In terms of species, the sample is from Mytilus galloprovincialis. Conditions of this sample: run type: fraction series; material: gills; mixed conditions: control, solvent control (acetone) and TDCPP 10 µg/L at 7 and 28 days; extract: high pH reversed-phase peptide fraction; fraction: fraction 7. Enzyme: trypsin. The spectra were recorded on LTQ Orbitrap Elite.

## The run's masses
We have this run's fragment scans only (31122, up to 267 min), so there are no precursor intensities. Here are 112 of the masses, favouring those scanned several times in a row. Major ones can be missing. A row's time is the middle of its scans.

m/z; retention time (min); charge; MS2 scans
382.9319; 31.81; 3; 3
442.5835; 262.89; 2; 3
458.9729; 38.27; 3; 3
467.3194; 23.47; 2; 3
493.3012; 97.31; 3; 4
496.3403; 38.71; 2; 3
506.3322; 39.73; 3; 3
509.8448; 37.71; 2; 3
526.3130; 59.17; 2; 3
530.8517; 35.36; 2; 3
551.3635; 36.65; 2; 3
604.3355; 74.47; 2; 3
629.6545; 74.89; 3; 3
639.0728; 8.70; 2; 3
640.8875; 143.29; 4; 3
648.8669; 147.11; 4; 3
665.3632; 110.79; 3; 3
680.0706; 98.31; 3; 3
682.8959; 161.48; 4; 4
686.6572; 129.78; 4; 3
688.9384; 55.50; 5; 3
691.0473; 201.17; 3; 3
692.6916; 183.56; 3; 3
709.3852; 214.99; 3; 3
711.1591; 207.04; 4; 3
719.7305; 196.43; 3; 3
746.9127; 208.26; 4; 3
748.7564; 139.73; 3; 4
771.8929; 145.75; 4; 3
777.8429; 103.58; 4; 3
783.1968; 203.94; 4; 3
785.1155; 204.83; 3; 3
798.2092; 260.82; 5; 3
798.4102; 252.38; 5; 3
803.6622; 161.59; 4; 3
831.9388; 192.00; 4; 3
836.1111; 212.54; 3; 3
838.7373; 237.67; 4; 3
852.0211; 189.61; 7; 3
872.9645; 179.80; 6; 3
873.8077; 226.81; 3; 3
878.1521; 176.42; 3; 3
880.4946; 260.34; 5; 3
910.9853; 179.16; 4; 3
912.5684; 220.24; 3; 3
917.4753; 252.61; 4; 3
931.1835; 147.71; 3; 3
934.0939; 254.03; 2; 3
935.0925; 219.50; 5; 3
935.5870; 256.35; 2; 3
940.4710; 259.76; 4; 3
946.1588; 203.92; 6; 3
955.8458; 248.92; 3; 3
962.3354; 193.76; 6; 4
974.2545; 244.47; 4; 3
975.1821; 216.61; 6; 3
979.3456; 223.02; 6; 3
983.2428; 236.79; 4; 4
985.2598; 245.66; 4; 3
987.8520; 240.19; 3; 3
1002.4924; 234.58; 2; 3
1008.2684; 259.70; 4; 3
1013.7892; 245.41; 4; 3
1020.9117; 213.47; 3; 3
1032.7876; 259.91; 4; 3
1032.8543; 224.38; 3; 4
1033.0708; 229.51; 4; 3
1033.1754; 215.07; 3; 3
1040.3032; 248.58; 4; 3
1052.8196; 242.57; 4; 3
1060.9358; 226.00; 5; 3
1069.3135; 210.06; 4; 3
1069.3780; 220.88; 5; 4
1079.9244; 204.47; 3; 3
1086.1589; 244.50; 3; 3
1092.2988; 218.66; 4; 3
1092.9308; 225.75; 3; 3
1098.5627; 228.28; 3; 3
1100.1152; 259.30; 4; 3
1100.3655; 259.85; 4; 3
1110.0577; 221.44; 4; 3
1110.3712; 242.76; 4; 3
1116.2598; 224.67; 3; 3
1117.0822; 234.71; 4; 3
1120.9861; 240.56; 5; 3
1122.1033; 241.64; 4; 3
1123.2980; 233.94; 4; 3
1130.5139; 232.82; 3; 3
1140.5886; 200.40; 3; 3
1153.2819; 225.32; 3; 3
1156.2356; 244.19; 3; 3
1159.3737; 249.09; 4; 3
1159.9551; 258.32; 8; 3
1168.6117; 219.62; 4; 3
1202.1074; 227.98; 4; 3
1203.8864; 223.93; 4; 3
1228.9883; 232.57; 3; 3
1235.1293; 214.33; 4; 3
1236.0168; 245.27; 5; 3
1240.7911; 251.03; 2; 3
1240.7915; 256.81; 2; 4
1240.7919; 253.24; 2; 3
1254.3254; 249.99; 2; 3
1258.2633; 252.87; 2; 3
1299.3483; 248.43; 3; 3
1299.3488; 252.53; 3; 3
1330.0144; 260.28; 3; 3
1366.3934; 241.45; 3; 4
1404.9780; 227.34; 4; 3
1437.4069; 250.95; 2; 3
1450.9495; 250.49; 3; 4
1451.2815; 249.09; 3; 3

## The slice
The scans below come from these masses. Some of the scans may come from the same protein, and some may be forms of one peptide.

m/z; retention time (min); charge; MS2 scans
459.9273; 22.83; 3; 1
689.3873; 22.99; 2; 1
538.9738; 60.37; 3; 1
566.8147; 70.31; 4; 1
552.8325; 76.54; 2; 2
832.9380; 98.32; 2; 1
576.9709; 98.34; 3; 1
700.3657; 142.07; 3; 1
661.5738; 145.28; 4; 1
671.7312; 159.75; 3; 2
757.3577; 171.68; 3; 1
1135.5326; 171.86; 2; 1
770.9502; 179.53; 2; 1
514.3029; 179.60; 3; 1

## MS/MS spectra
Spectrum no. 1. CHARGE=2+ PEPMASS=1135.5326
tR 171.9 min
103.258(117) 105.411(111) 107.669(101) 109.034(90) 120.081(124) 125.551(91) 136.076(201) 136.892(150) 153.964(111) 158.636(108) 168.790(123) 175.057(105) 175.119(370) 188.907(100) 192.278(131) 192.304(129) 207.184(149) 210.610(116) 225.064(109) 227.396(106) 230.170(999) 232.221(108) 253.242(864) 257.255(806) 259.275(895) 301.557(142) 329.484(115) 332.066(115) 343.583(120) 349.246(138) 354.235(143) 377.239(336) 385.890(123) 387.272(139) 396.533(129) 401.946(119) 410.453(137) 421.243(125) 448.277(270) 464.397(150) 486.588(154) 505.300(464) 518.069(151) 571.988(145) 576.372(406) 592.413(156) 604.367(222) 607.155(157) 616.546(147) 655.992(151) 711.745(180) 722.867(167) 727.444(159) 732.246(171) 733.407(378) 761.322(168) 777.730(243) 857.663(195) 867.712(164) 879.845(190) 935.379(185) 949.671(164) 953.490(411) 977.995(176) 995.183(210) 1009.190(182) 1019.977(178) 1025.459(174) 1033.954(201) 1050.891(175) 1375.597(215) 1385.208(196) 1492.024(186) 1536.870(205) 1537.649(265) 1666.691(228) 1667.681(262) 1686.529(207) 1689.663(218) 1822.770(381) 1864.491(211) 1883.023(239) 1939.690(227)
Hits: {"(+229.16)-FAGVEYGYEC(+57.02)FC(+57.02)GNVLR": "confident"}
Peak identities: 230.17: intact tag | 505.30: b(3) | 953.49: b(7) | 576.37: a(4) | 1822.77: y(15) | 733.41: b(5) | 175.12: y(1) | 377.24: b(1) | 448.28: b(2) | 1537.65: y(12) | 1667.68: y(13) isotope | 1666.69: y(13) | 604.37: b(4) | 136.08: Y immonium | 1025.46: y(8) | 387.27: y(3) | 349.25: a(1) | 120.08: F immonium

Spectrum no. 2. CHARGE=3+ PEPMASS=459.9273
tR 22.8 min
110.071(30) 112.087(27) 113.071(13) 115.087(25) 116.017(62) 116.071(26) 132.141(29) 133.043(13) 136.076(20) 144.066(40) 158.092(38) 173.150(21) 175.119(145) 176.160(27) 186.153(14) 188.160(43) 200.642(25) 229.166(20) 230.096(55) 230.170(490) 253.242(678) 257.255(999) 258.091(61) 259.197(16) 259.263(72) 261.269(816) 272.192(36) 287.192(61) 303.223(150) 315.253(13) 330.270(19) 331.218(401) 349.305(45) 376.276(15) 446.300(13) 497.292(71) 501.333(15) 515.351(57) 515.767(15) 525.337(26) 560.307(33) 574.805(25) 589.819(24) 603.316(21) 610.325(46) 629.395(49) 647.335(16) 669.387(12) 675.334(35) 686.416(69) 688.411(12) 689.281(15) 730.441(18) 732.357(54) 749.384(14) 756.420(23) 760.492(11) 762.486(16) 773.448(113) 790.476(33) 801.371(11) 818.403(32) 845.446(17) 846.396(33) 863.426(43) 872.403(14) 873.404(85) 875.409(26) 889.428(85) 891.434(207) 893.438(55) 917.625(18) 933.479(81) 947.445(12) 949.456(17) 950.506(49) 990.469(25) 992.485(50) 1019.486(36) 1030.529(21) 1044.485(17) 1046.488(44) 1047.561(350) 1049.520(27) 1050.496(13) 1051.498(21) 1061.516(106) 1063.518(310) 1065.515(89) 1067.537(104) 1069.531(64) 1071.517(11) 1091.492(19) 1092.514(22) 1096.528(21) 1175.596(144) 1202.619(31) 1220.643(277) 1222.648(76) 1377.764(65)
Hits: {"(+229.16)-TPC(+57.02)SGNK(+229.16)R": "confident"}
Peak identities: 230.17: intact tag | 331.22: b(1) | 1047.56: y(7) | 303.22: a(1) | 175.12: y(1) | 773.45: y(5)-NH3 | 933.48: y(6)-NH3 | 686.42: y(4)-NH3 | 1377.76: prec | 515.35: y(2)-NH3 | 732.36: b(5) | 629.40: y(3)-NH3 | 950.51: y(6) | 158.09: y(1)-NH3 | 675.33: b(4) | 560.31: a(3) | 790.48: y(5) | 846.40: b(6) | 818.40: a(6) | 112.09: R-NH3 immonium | 1030.53: y(7)-NH3 | 647.34: a(4) | 515.77: y(7)-NH3++ | 133.04: C(cam) immonium

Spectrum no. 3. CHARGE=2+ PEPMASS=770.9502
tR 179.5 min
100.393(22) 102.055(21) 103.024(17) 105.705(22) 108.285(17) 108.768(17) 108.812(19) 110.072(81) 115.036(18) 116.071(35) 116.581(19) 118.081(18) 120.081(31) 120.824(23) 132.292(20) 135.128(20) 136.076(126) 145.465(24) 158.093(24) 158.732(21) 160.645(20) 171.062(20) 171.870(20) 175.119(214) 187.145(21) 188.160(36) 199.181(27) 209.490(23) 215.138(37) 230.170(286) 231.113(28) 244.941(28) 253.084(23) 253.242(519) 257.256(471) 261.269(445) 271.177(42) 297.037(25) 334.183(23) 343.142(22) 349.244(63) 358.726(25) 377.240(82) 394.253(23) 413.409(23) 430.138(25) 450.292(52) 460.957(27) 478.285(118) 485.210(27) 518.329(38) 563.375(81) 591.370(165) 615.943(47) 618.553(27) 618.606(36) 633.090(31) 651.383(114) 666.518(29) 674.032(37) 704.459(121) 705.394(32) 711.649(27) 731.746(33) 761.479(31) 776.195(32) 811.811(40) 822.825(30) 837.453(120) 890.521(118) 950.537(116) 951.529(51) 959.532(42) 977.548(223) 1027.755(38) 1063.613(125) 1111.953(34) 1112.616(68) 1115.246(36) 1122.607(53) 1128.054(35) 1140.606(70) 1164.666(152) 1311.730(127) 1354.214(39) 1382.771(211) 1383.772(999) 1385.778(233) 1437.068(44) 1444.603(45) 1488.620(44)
Hits: {"(+229.16)-FTLIGESYLIR": "confident"}
Peak identities: 230.17: intact tag | 977.55: b(7) | 175.12: y(1) | 591.37: b(3) | 1164.67: y(10) | 136.08: Y immonium | 1063.61: y(9) | 704.46: b(4) | 837.45: y(7) | 478.29: b(2) | 890.52: b(6) | 950.54: y(8) | 651.38: y(5) | 377.24: b(1) | 563.38: a(3) | 1140.61: b(8) | 1112.62: a(8) | 349.24: a(1) | 1122.61: b(8)-H2O | 450.29: a(2) | 271.18: y(2)-NH3 | 959.53: b(7)-H2O | 761.48: b(5) | 120.08: F immonium | 158.09: y(1)-NH3 | 102.06: E immonium

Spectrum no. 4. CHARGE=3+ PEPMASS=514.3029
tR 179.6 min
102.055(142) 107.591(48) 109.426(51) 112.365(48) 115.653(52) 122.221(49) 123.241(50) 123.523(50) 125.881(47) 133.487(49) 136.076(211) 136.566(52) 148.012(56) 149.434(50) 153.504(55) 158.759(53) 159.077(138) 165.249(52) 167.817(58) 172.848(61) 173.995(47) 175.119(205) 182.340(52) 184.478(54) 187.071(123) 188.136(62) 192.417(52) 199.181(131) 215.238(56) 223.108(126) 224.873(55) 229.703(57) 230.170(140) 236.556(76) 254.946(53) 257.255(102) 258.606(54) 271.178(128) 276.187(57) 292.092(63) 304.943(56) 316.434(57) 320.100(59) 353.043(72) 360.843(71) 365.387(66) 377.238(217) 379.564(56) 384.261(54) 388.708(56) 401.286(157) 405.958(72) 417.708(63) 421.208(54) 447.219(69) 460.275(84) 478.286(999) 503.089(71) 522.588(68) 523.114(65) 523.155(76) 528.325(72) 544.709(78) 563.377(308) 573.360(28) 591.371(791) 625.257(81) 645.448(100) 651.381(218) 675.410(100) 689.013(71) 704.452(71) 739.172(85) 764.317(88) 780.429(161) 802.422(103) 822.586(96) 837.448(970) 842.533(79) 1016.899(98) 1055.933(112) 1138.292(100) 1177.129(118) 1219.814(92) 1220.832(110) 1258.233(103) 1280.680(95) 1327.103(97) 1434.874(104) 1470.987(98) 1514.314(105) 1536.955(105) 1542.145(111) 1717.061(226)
Same neutral mass as scan 3, in a different charge state and at about the same time. Shared peaks include that scan's b(1), b(2), b(3), b(4), y(1), y(5) and y(7).
Hits: {"(+229.16)-FTLIGESYLIR": "confident"}
Peak identities: 478.29: b(2) | 837.45: y(7) | 591.37: b(3) | 563.38: a(3) | 651.38: y(5) | 377.24: b(1) | 136.08: Y immonium | 175.12: y(1) | 780.43: y(6) | 401.29: y(3) | 102.06: E immonium | 230.17: intact tag | 159.08: int. GE-CO | 271.18: y(2)-NH3 | 187.07: int. GE | 460.28: b(2)-H2O | 704.45: b(4) | 384.26: y(3)-NH3 | 573.36: b(3)-H2O

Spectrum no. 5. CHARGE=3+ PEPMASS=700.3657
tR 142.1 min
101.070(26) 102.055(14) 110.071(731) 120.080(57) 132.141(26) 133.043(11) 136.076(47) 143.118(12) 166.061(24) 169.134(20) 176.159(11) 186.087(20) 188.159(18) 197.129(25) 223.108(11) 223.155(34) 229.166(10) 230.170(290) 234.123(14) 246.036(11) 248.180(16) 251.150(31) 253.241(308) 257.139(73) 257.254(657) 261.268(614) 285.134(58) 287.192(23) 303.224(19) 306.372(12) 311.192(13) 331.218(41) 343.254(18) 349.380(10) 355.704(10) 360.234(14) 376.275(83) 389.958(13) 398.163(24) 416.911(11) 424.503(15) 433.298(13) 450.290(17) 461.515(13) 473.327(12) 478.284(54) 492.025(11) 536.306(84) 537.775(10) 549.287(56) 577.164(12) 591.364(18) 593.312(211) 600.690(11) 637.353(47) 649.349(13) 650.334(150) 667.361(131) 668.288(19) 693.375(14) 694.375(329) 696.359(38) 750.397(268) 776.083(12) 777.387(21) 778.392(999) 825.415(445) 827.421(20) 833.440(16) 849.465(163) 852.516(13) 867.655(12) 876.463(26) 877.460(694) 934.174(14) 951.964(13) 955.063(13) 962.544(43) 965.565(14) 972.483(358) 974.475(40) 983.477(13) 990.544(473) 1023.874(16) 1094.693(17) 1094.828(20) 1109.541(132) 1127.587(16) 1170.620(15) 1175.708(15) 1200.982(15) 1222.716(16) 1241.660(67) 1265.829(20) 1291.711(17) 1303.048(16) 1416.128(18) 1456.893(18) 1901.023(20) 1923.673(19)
Hits: {"(+229.16)-TFDGQVLHFMGTC(+57.02)K(+229.16)": "confident"}
Peak identities: 778.39: b(5) | 110.07: H immonium | 877.46: b(6) | 990.54: b(7) | 825.42: y(5) | 972.48: y(6) | 694.38: y(4) | 230.17: intact tag | 750.40: a(5) | 593.31: b(3) | 849.47: a(6) | 650.33: b(4) | 1109.54: y(7) | 536.31: y(2) | 376.28: y(1) | 257.14: int. HF-CO | 285.13: int. HF | 120.08: F immonium | 478.28: b(2) | 637.35: y(3) | 962.54: a(7) | 331.22: b(1) | 223.16: int. LH-CO | 251.15: int. LH | 101.07: Q immonium | 186.09: int. GQ | 303.22: a(1) | 450.29: a(2) | 133.04: C(cam) immonium

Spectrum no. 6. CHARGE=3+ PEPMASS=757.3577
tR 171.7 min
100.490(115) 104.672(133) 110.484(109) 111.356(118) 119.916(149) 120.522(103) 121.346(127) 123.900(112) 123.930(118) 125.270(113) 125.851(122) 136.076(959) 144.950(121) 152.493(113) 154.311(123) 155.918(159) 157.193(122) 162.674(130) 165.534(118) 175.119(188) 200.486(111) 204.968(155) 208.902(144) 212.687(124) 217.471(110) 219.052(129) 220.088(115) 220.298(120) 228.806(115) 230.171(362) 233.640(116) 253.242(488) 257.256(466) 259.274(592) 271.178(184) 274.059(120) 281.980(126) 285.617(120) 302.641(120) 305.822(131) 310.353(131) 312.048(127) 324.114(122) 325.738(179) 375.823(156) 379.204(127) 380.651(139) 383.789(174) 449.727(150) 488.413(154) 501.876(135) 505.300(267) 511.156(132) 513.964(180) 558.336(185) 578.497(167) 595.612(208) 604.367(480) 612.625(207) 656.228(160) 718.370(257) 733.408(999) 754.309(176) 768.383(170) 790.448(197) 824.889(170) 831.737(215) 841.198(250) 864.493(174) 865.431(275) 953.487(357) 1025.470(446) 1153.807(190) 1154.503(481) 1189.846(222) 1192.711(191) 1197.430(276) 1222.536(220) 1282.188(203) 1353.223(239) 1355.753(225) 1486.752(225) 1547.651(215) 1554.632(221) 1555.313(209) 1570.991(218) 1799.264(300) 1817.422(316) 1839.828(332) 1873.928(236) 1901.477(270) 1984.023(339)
The same neutral mass as scan 1, in a different charge state and at about the same time. Recurring here: scan 1's b(3), b(4), b(5), b(7), y(1) and y(8).
Hits: {"(+229.16)-FAGVEYGYEC(+57.02)FC(+57.02)GNVLR": "confident"}
Peak identities: 733.41: b(5) | 136.08: Y immonium | 1154.50: y(9) | 604.37: b(4) | 1025.47: y(8) | 230.17: intact tag | 953.49: b(7) | 865.43: y(7) | 505.30: b(3) | 718.37: y(6) | 175.12: y(1) | 558.34: y(5) | 271.18: y(2)-NH3

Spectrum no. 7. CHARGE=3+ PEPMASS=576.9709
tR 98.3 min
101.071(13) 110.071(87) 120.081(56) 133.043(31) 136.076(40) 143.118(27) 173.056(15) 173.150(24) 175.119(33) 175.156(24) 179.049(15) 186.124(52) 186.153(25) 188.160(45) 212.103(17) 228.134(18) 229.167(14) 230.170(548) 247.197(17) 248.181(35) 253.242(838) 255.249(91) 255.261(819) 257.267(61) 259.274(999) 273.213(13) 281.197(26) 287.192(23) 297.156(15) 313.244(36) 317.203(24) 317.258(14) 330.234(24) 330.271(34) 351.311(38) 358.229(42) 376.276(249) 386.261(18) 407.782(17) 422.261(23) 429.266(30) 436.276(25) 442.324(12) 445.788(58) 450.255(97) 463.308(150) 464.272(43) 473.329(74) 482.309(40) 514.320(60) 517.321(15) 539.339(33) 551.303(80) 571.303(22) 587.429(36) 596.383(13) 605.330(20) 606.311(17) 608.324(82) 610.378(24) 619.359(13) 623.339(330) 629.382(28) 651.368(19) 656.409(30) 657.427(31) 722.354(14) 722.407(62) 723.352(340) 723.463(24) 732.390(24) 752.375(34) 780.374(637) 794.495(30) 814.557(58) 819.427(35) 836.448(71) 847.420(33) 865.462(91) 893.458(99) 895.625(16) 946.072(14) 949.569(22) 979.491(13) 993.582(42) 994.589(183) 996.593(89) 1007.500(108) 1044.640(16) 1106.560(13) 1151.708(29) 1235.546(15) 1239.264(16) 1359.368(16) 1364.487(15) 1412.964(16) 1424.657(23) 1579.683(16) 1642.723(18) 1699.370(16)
Hits: {"(+229.16)-GYTGDGINVC(+57.02)SK(+229.16)": "confident"}
Peak identities: 780.37: b(6) | 230.17: intact tag | 723.35: b(5) | 623.34: y(3) | 376.28: y(1) | 463.31: y(2) | 1007.50: b(8) | 893.46: b(7) | 450.26: b(2) | 865.46: a(7) | 608.32: b(4) | 551.30: b(3) | 836.45: y(5) | 722.41: y(4) | 136.08: Y immonium | 819.43: y(5)-NH3 | 752.38: a(6) | 133.04: C(cam) immonium | 422.26: a(2) | 287.19: b(1) | 605.33: y(3)-H2O | 606.31: y(3)-NH3 | 1106.56: b(9)

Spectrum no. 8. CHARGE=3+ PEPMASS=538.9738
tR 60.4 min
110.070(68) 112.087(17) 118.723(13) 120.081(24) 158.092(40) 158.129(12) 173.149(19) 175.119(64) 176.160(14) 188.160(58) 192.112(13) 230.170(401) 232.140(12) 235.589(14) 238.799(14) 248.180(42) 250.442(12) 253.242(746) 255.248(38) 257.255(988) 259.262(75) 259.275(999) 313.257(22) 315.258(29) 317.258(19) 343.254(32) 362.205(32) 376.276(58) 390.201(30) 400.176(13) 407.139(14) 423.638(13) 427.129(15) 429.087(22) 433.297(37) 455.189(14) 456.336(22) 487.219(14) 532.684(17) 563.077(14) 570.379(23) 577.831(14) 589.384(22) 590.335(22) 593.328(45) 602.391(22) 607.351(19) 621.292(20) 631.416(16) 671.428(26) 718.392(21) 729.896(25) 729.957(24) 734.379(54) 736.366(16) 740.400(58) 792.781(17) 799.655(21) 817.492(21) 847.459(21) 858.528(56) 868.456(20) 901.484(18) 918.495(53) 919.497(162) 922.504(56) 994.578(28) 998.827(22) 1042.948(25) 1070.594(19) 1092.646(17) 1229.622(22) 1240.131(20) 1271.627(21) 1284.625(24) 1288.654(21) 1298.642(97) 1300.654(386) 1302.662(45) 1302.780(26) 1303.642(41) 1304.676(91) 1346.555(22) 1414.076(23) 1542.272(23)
Hits: {"(+229.16)-C(+57.02)K(+229.16)QFC(+57.02)GK(+229.16)": "fairly confident"}
Peak identities: 230.17: intact tag | 740.40: y(4) | 376.28: y(1) | 593.33: y(3) | 433.30: y(2) | 362.21: a(1) | 390.20: b(1) | 120.08: F immonium | 868.46: y(5)

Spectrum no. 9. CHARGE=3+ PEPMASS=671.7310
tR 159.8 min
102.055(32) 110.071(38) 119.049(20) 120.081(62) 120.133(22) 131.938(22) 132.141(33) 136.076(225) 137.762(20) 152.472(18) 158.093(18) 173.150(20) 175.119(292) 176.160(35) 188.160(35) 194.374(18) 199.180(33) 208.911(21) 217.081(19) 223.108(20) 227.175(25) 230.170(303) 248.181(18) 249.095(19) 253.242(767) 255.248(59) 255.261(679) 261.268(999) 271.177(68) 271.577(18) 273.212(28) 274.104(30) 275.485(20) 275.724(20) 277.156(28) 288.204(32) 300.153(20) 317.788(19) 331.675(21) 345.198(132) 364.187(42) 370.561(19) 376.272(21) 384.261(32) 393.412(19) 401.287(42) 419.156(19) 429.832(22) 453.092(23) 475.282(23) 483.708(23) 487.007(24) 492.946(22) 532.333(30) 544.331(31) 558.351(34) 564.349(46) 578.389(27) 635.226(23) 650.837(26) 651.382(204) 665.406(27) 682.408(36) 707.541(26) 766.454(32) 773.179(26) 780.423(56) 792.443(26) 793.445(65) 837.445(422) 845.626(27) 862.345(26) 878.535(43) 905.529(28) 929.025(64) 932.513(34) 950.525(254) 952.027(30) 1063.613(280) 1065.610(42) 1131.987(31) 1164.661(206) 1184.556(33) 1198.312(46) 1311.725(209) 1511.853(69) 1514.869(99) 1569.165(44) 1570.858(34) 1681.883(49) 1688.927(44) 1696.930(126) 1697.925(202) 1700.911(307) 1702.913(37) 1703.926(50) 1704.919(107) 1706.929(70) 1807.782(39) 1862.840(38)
Compared with scan 4, this peptide measures about 472.28 Da heavier. Recurring here: scan 4's y(1), y(3), y(5), y(6) and y(7).
Hits: {"(+229.16)-DK(+229.16)FTLIGESYLIR": "confident"}
Peak identities: 837.45: y(7) | 230.17: intact tag | 175.12: y(1) | 1063.61: y(9) | 950.53: y(8) | 136.08: Y immonium | 1311.73: y(11) | 1164.66: y(10) | 651.38: y(5) | 345.20: b(1) | 271.18: y(2)-NH3 | 120.08: F immonium | 780.42: y(6) | 564.35: y(4) | 401.29: y(3) | 364.19: int. SYL | 932.51: y(8)-H2O | 288.20: y(2) | 384.26: y(3)-NH3 | 102.06: E immonium | 532.33: b(5)++ | 274.10: int. GES | 300.15: int. IGE | 158.09: y(1)-NH3

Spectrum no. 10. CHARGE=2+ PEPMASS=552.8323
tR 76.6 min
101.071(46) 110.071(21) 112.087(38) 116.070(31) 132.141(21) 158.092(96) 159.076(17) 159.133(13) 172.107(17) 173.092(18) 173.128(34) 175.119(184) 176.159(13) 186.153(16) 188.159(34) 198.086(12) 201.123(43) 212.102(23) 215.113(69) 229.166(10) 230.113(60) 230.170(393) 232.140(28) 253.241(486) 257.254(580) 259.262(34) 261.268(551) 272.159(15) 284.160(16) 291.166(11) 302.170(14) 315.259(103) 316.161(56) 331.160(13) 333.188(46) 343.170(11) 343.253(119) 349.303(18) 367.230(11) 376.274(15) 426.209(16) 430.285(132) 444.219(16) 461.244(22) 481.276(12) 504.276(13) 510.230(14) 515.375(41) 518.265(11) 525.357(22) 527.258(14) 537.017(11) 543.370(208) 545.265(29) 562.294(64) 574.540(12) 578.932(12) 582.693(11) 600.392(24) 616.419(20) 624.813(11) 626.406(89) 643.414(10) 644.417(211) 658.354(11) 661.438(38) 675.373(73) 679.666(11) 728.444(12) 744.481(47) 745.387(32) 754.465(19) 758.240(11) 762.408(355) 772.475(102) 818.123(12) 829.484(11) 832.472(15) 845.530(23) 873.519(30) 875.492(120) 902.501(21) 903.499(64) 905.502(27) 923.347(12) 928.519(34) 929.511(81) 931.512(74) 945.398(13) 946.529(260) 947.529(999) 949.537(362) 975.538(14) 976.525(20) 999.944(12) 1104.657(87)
Hits: {"(+229.16)-ISLTQTGR": "confident"}
Peak identities: 230.17: intact tag | 762.41: y(7) | 644.42: b(4) | 543.37: b(3) | 175.12: y(1) | 430.29: b(2) | 343.25: b(1) | 315.26: a(1) | 772.48: b(5) | 158.09: y(1)-NH3 | 626.41: b(4)-H2O | 1104.66: prec | 675.37: y(6) | 215.11: y(2)-NH3 | 562.29: y(5) | 316.16: y(3)-NH3 | 744.48: a(5) | 333.19: y(3) | 101.07: Q immonium | 515.38: a(3) | 112.09: R-NH3 immonium | 745.39: y(7)-NH3 | 873.52: b(6) | 545.27: y(5)-NH3 | 232.14: y(2) | 845.53: a(6) | 461.24: y(4) | 525.36: b(3)-H2O | 616.42: a(4) | 754.47: b(5)-H2O | 444.22: y(4)-NH3 | 284.16: int. SLT-H2O | 302.17: int. SLT | 331.16: int. TQT | 658.35: y(6)-NH3

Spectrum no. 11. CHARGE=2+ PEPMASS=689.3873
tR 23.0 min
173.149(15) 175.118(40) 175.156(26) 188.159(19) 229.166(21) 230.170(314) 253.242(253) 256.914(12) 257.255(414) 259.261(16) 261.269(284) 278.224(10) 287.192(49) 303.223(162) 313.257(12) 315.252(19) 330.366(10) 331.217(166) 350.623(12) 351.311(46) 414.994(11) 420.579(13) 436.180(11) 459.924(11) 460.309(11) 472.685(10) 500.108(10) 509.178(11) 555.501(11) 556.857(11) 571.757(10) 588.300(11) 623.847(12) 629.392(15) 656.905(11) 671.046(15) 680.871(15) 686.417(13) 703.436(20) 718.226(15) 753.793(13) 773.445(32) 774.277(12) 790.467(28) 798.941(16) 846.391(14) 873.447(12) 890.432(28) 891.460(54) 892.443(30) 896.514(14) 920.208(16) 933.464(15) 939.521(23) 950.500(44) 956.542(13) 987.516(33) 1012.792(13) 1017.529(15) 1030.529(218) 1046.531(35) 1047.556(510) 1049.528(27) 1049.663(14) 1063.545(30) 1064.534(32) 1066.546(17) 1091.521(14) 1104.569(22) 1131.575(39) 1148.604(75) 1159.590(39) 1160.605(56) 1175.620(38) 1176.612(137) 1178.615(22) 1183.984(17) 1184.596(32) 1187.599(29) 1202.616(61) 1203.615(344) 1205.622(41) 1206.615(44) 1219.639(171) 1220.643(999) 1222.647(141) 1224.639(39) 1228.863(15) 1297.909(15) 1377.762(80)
The same neutral mass as scan 2, in a different charge state and at about the same time. Shared peaks include scan 2's b(1), b(6), y(1), y(5), y(6) and y(7).
Hits: {"(+229.16)-TPC(+57.02)SGNK(+229.16)R": "confident"}
Peak identities: 1047.56: y(7) | 230.17: intact tag | 1030.53: y(7)-NH3 | 331.22: b(1) | 303.22: a(1) | 1377.76: prec | 950.50: y(6) | 175.12: y(1) | 773.45: y(5)-NH3 | 790.47: y(5) | 703.44: y(4) | 933.46: y(6)-NH3 | 629.39: y(3)-NH3 | 680.87: prec-NH3++ | 846.39: b(6) | 686.42: y(4)-NH3 | 873.45: int. PC(+57.02)SGNK(+229.16) | 588.30: b(3)

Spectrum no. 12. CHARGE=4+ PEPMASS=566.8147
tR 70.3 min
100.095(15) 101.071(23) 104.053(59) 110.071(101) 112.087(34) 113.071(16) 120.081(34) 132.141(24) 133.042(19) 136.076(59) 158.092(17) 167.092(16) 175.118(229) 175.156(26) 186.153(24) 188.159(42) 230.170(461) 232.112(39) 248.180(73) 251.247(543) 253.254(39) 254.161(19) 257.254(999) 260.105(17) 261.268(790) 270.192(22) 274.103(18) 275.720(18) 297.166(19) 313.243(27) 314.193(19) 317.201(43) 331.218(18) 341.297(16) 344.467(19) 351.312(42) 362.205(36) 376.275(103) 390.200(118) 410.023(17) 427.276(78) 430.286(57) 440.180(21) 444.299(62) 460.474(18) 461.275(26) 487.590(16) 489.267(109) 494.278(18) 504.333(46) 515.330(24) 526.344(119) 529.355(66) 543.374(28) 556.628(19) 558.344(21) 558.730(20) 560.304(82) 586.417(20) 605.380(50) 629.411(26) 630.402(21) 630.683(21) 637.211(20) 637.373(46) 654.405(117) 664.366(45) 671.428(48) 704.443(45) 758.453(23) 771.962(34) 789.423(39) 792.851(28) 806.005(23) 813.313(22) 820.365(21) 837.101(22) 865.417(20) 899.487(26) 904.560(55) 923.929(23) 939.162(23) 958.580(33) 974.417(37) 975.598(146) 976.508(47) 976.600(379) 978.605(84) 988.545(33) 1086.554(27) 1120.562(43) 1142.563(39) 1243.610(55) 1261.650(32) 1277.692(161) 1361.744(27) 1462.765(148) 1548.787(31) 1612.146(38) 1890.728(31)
Hits: {"(+229.16)-C(+57.02)VATK(+229.16)SGDANMQVIRR": "confident"}
Peak identities: 230.17: intact tag | 175.12: y(1) | 1277.69: b(8) | 1462.77: b(10) | 526.34: y(4)-NH3 | 390.20: b(1) | 654.41: y(5)-NH3 | 489.27: b(2) | 560.30: b(3) | 427.28: y(3)-NH3 | 444.30: y(3) | 104.05: M immonium | 671.43: y(5) | 1142.56: y(10)-NH3 | 362.21: a(1) | 112.09: R-NH3 immonium | 543.37: y(4) | 899.49: y(7)-NH3 | 461.28: a(2) | 101.07: Q immonium | 133.04: C(cam) immonium | 314.19: y(2)-NH3 | 331.22: y(2) | 494.28: y(8)++ | 158.09: y(1)-NH3

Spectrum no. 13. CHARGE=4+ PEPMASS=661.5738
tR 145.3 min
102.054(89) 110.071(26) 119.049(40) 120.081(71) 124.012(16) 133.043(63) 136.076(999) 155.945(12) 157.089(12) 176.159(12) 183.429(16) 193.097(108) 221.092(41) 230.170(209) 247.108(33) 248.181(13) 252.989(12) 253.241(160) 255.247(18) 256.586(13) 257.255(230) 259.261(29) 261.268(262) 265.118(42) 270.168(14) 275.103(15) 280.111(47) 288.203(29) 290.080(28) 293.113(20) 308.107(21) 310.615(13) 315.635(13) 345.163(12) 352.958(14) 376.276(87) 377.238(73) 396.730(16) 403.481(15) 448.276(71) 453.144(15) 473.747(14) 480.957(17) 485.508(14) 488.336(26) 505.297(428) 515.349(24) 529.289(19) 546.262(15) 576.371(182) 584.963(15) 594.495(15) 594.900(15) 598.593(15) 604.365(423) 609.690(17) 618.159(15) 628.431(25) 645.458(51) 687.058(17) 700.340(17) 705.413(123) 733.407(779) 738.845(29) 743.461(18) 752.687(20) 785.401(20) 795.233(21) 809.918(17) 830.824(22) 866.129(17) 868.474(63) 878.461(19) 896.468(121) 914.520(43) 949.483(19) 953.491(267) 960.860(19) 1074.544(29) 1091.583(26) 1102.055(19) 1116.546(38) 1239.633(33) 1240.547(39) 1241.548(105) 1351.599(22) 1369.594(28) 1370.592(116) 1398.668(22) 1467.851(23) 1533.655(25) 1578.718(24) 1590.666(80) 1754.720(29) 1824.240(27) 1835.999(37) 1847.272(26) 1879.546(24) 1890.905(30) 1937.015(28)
Hits: {"(+229.16)-FAGVEYGYEC(+57.02)FC(+57.02)GNDLRK(+229.16)": "confident"}
Peak identities: 136.08: Y immonium | 733.41: b(5) | 505.30: b(3) | 604.37: b(4) | 953.49: b(7) | 230.17: intact tag | 576.37: a(4) | 705.41: a(5) | 896.47: b(6) | 193.10: int. YG-CO | 102.05: E immonium | 376.28: y(1) | 377.24: b(1) | 120.08: F immonium | 448.28: b(2) | 133.04: C(cam) immonium | 868.47: a(6) | 645.46: y(3) | 280.11: int. C(+57.02)F-CO | 914.52: y(6)-NH3 | 265.12: int. EY-CO | 221.09: int. YG | 1116.55: b(8) | 1074.54: y(7)-NH3 | 290.08: int. EC(+57.02) | 1091.58: y(7) | 628.43: y(3)-NH3 | 515.35: y(2)-NH3 | 1398.67: y(9) | 308.11: int. C(+57.02)F | 293.11: int. EY | 878.46: b(6)-H2O | 743.46: y(4)-NH3 | 453.14: int. YEC(+57.02) | 275.10: int. EY-H2O

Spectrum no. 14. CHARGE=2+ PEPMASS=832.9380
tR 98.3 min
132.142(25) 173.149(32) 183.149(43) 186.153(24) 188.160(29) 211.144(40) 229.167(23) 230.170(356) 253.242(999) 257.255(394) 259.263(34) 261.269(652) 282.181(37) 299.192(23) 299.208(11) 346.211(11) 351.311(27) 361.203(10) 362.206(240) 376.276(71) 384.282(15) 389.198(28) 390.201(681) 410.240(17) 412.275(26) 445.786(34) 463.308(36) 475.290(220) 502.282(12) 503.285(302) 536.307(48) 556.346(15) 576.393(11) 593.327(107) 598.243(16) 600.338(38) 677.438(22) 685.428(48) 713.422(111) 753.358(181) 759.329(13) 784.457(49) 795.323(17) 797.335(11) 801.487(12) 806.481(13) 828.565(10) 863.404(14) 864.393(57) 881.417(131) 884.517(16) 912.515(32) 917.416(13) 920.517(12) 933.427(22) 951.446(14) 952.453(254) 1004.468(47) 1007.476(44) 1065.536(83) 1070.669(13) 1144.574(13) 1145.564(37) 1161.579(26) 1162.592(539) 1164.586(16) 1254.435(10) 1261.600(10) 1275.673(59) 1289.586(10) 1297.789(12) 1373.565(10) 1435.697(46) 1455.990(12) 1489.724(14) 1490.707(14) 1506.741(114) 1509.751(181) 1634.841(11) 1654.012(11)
Hits: {"(+229.16)-C(+57.02)IPIAQC(+57.02)GC(+57.02)K(+229.16)": "confident"}
Peak identities: 390.20: b(1) | 1162.59: y(8) | 230.17: intact tag | 503.29: b(2) | 952.45: y(6) | 362.21: a(1) | 475.29: a(2) | 753.36: y(4) | 881.42: y(5) | 713.42: b(4) | 593.33: y(3) | 1065.54: y(7) | 376.28: y(1) | 1275.67: y(9) | 864.39: y(5)-NH3 | 784.46: b(5) | 536.31: y(2) | 685.43: a(4) | 183.15: int. IP-CO | 211.14: int. IP | 600.34: b(3) | 282.18: int. PIA | 1145.56: y(8)-NH3 | 912.52: b(6) | 410.24: int. PIAQ | 884.52: a(6)

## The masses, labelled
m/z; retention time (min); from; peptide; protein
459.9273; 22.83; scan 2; (+229.16)-TPC(+57.02)SGNK(+229.16)R; Uncharacterized protein (A0A8B6CJ24)
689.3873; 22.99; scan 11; (+229.16)-TPC(+57.02)SGNK(+229.16)R; Uncharacterized protein (A0A8B6CJ24)
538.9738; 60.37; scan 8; (+229.16)-C(+57.02)K(+229.16)QFC(+57.02)GK(+229.16); Uncharacterized protein (A0A8B6CJ24)
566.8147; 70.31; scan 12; (+229.16)-C(+57.02)VATK(+229.16)SGDANMQVIRR; Uncharacterized protein (A0A8B6CJ24)
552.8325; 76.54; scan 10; (+229.16)-ISLTQTGR; Uncharacterized protein (A0A8B6CJ24)
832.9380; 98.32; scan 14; (+229.16)-C(+57.02)IPIAQC(+57.02)GC(+57.02)K(+229.16); Uncharacterized protein (A0A8B6CJ24)
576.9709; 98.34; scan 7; (+229.16)-GYTGDGINVC(+57.02)SK(+229.16); Uncharacterized protein (A0A8B6CJ24)
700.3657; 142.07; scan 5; (+229.16)-TFDGQVLHFMGTC(+57.02)K(+229.16); Uncharacterized protein (A0A8B6CJ24)
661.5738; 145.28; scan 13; (+229.16)-FAGVEYGYEC(+57.02)FC(+57.02)GNDLRK(+229.16); a variant or close relative of Uncharacterized protein (A0A8B6CJ24)
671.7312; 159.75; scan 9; (+229.16)-DK(+229.16)FTLIGESYLIR; Uncharacterized protein (A0A8B6CJ24)
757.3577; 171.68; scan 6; (+229.16)-FAGVEYGYEC(+57.02)FC(+57.02)GNVLR; Uncharacterized protein (A0A8B6CJ24)
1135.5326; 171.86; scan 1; (+229.16)-FAGVEYGYEC(+57.02)FC(+57.02)GNVLR; Uncharacterized protein (A0A8B6CJ24)
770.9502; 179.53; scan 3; (+229.16)-FTLIGESYLIR; Uncharacterized protein (A0A8B6CJ24)
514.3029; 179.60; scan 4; (+229.16)-FTLIGESYLIR; Uncharacterized protein (A0A8B6CJ24)

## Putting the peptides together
- Scans 1, 2, 3, 4, 5, 6, 7, 8, 9, 10, 11, 12, 13 and 14: 11 peptides of Uncharacterized protein (MGAL_10B067132, A0A8B6CJ24) or of its close relatives.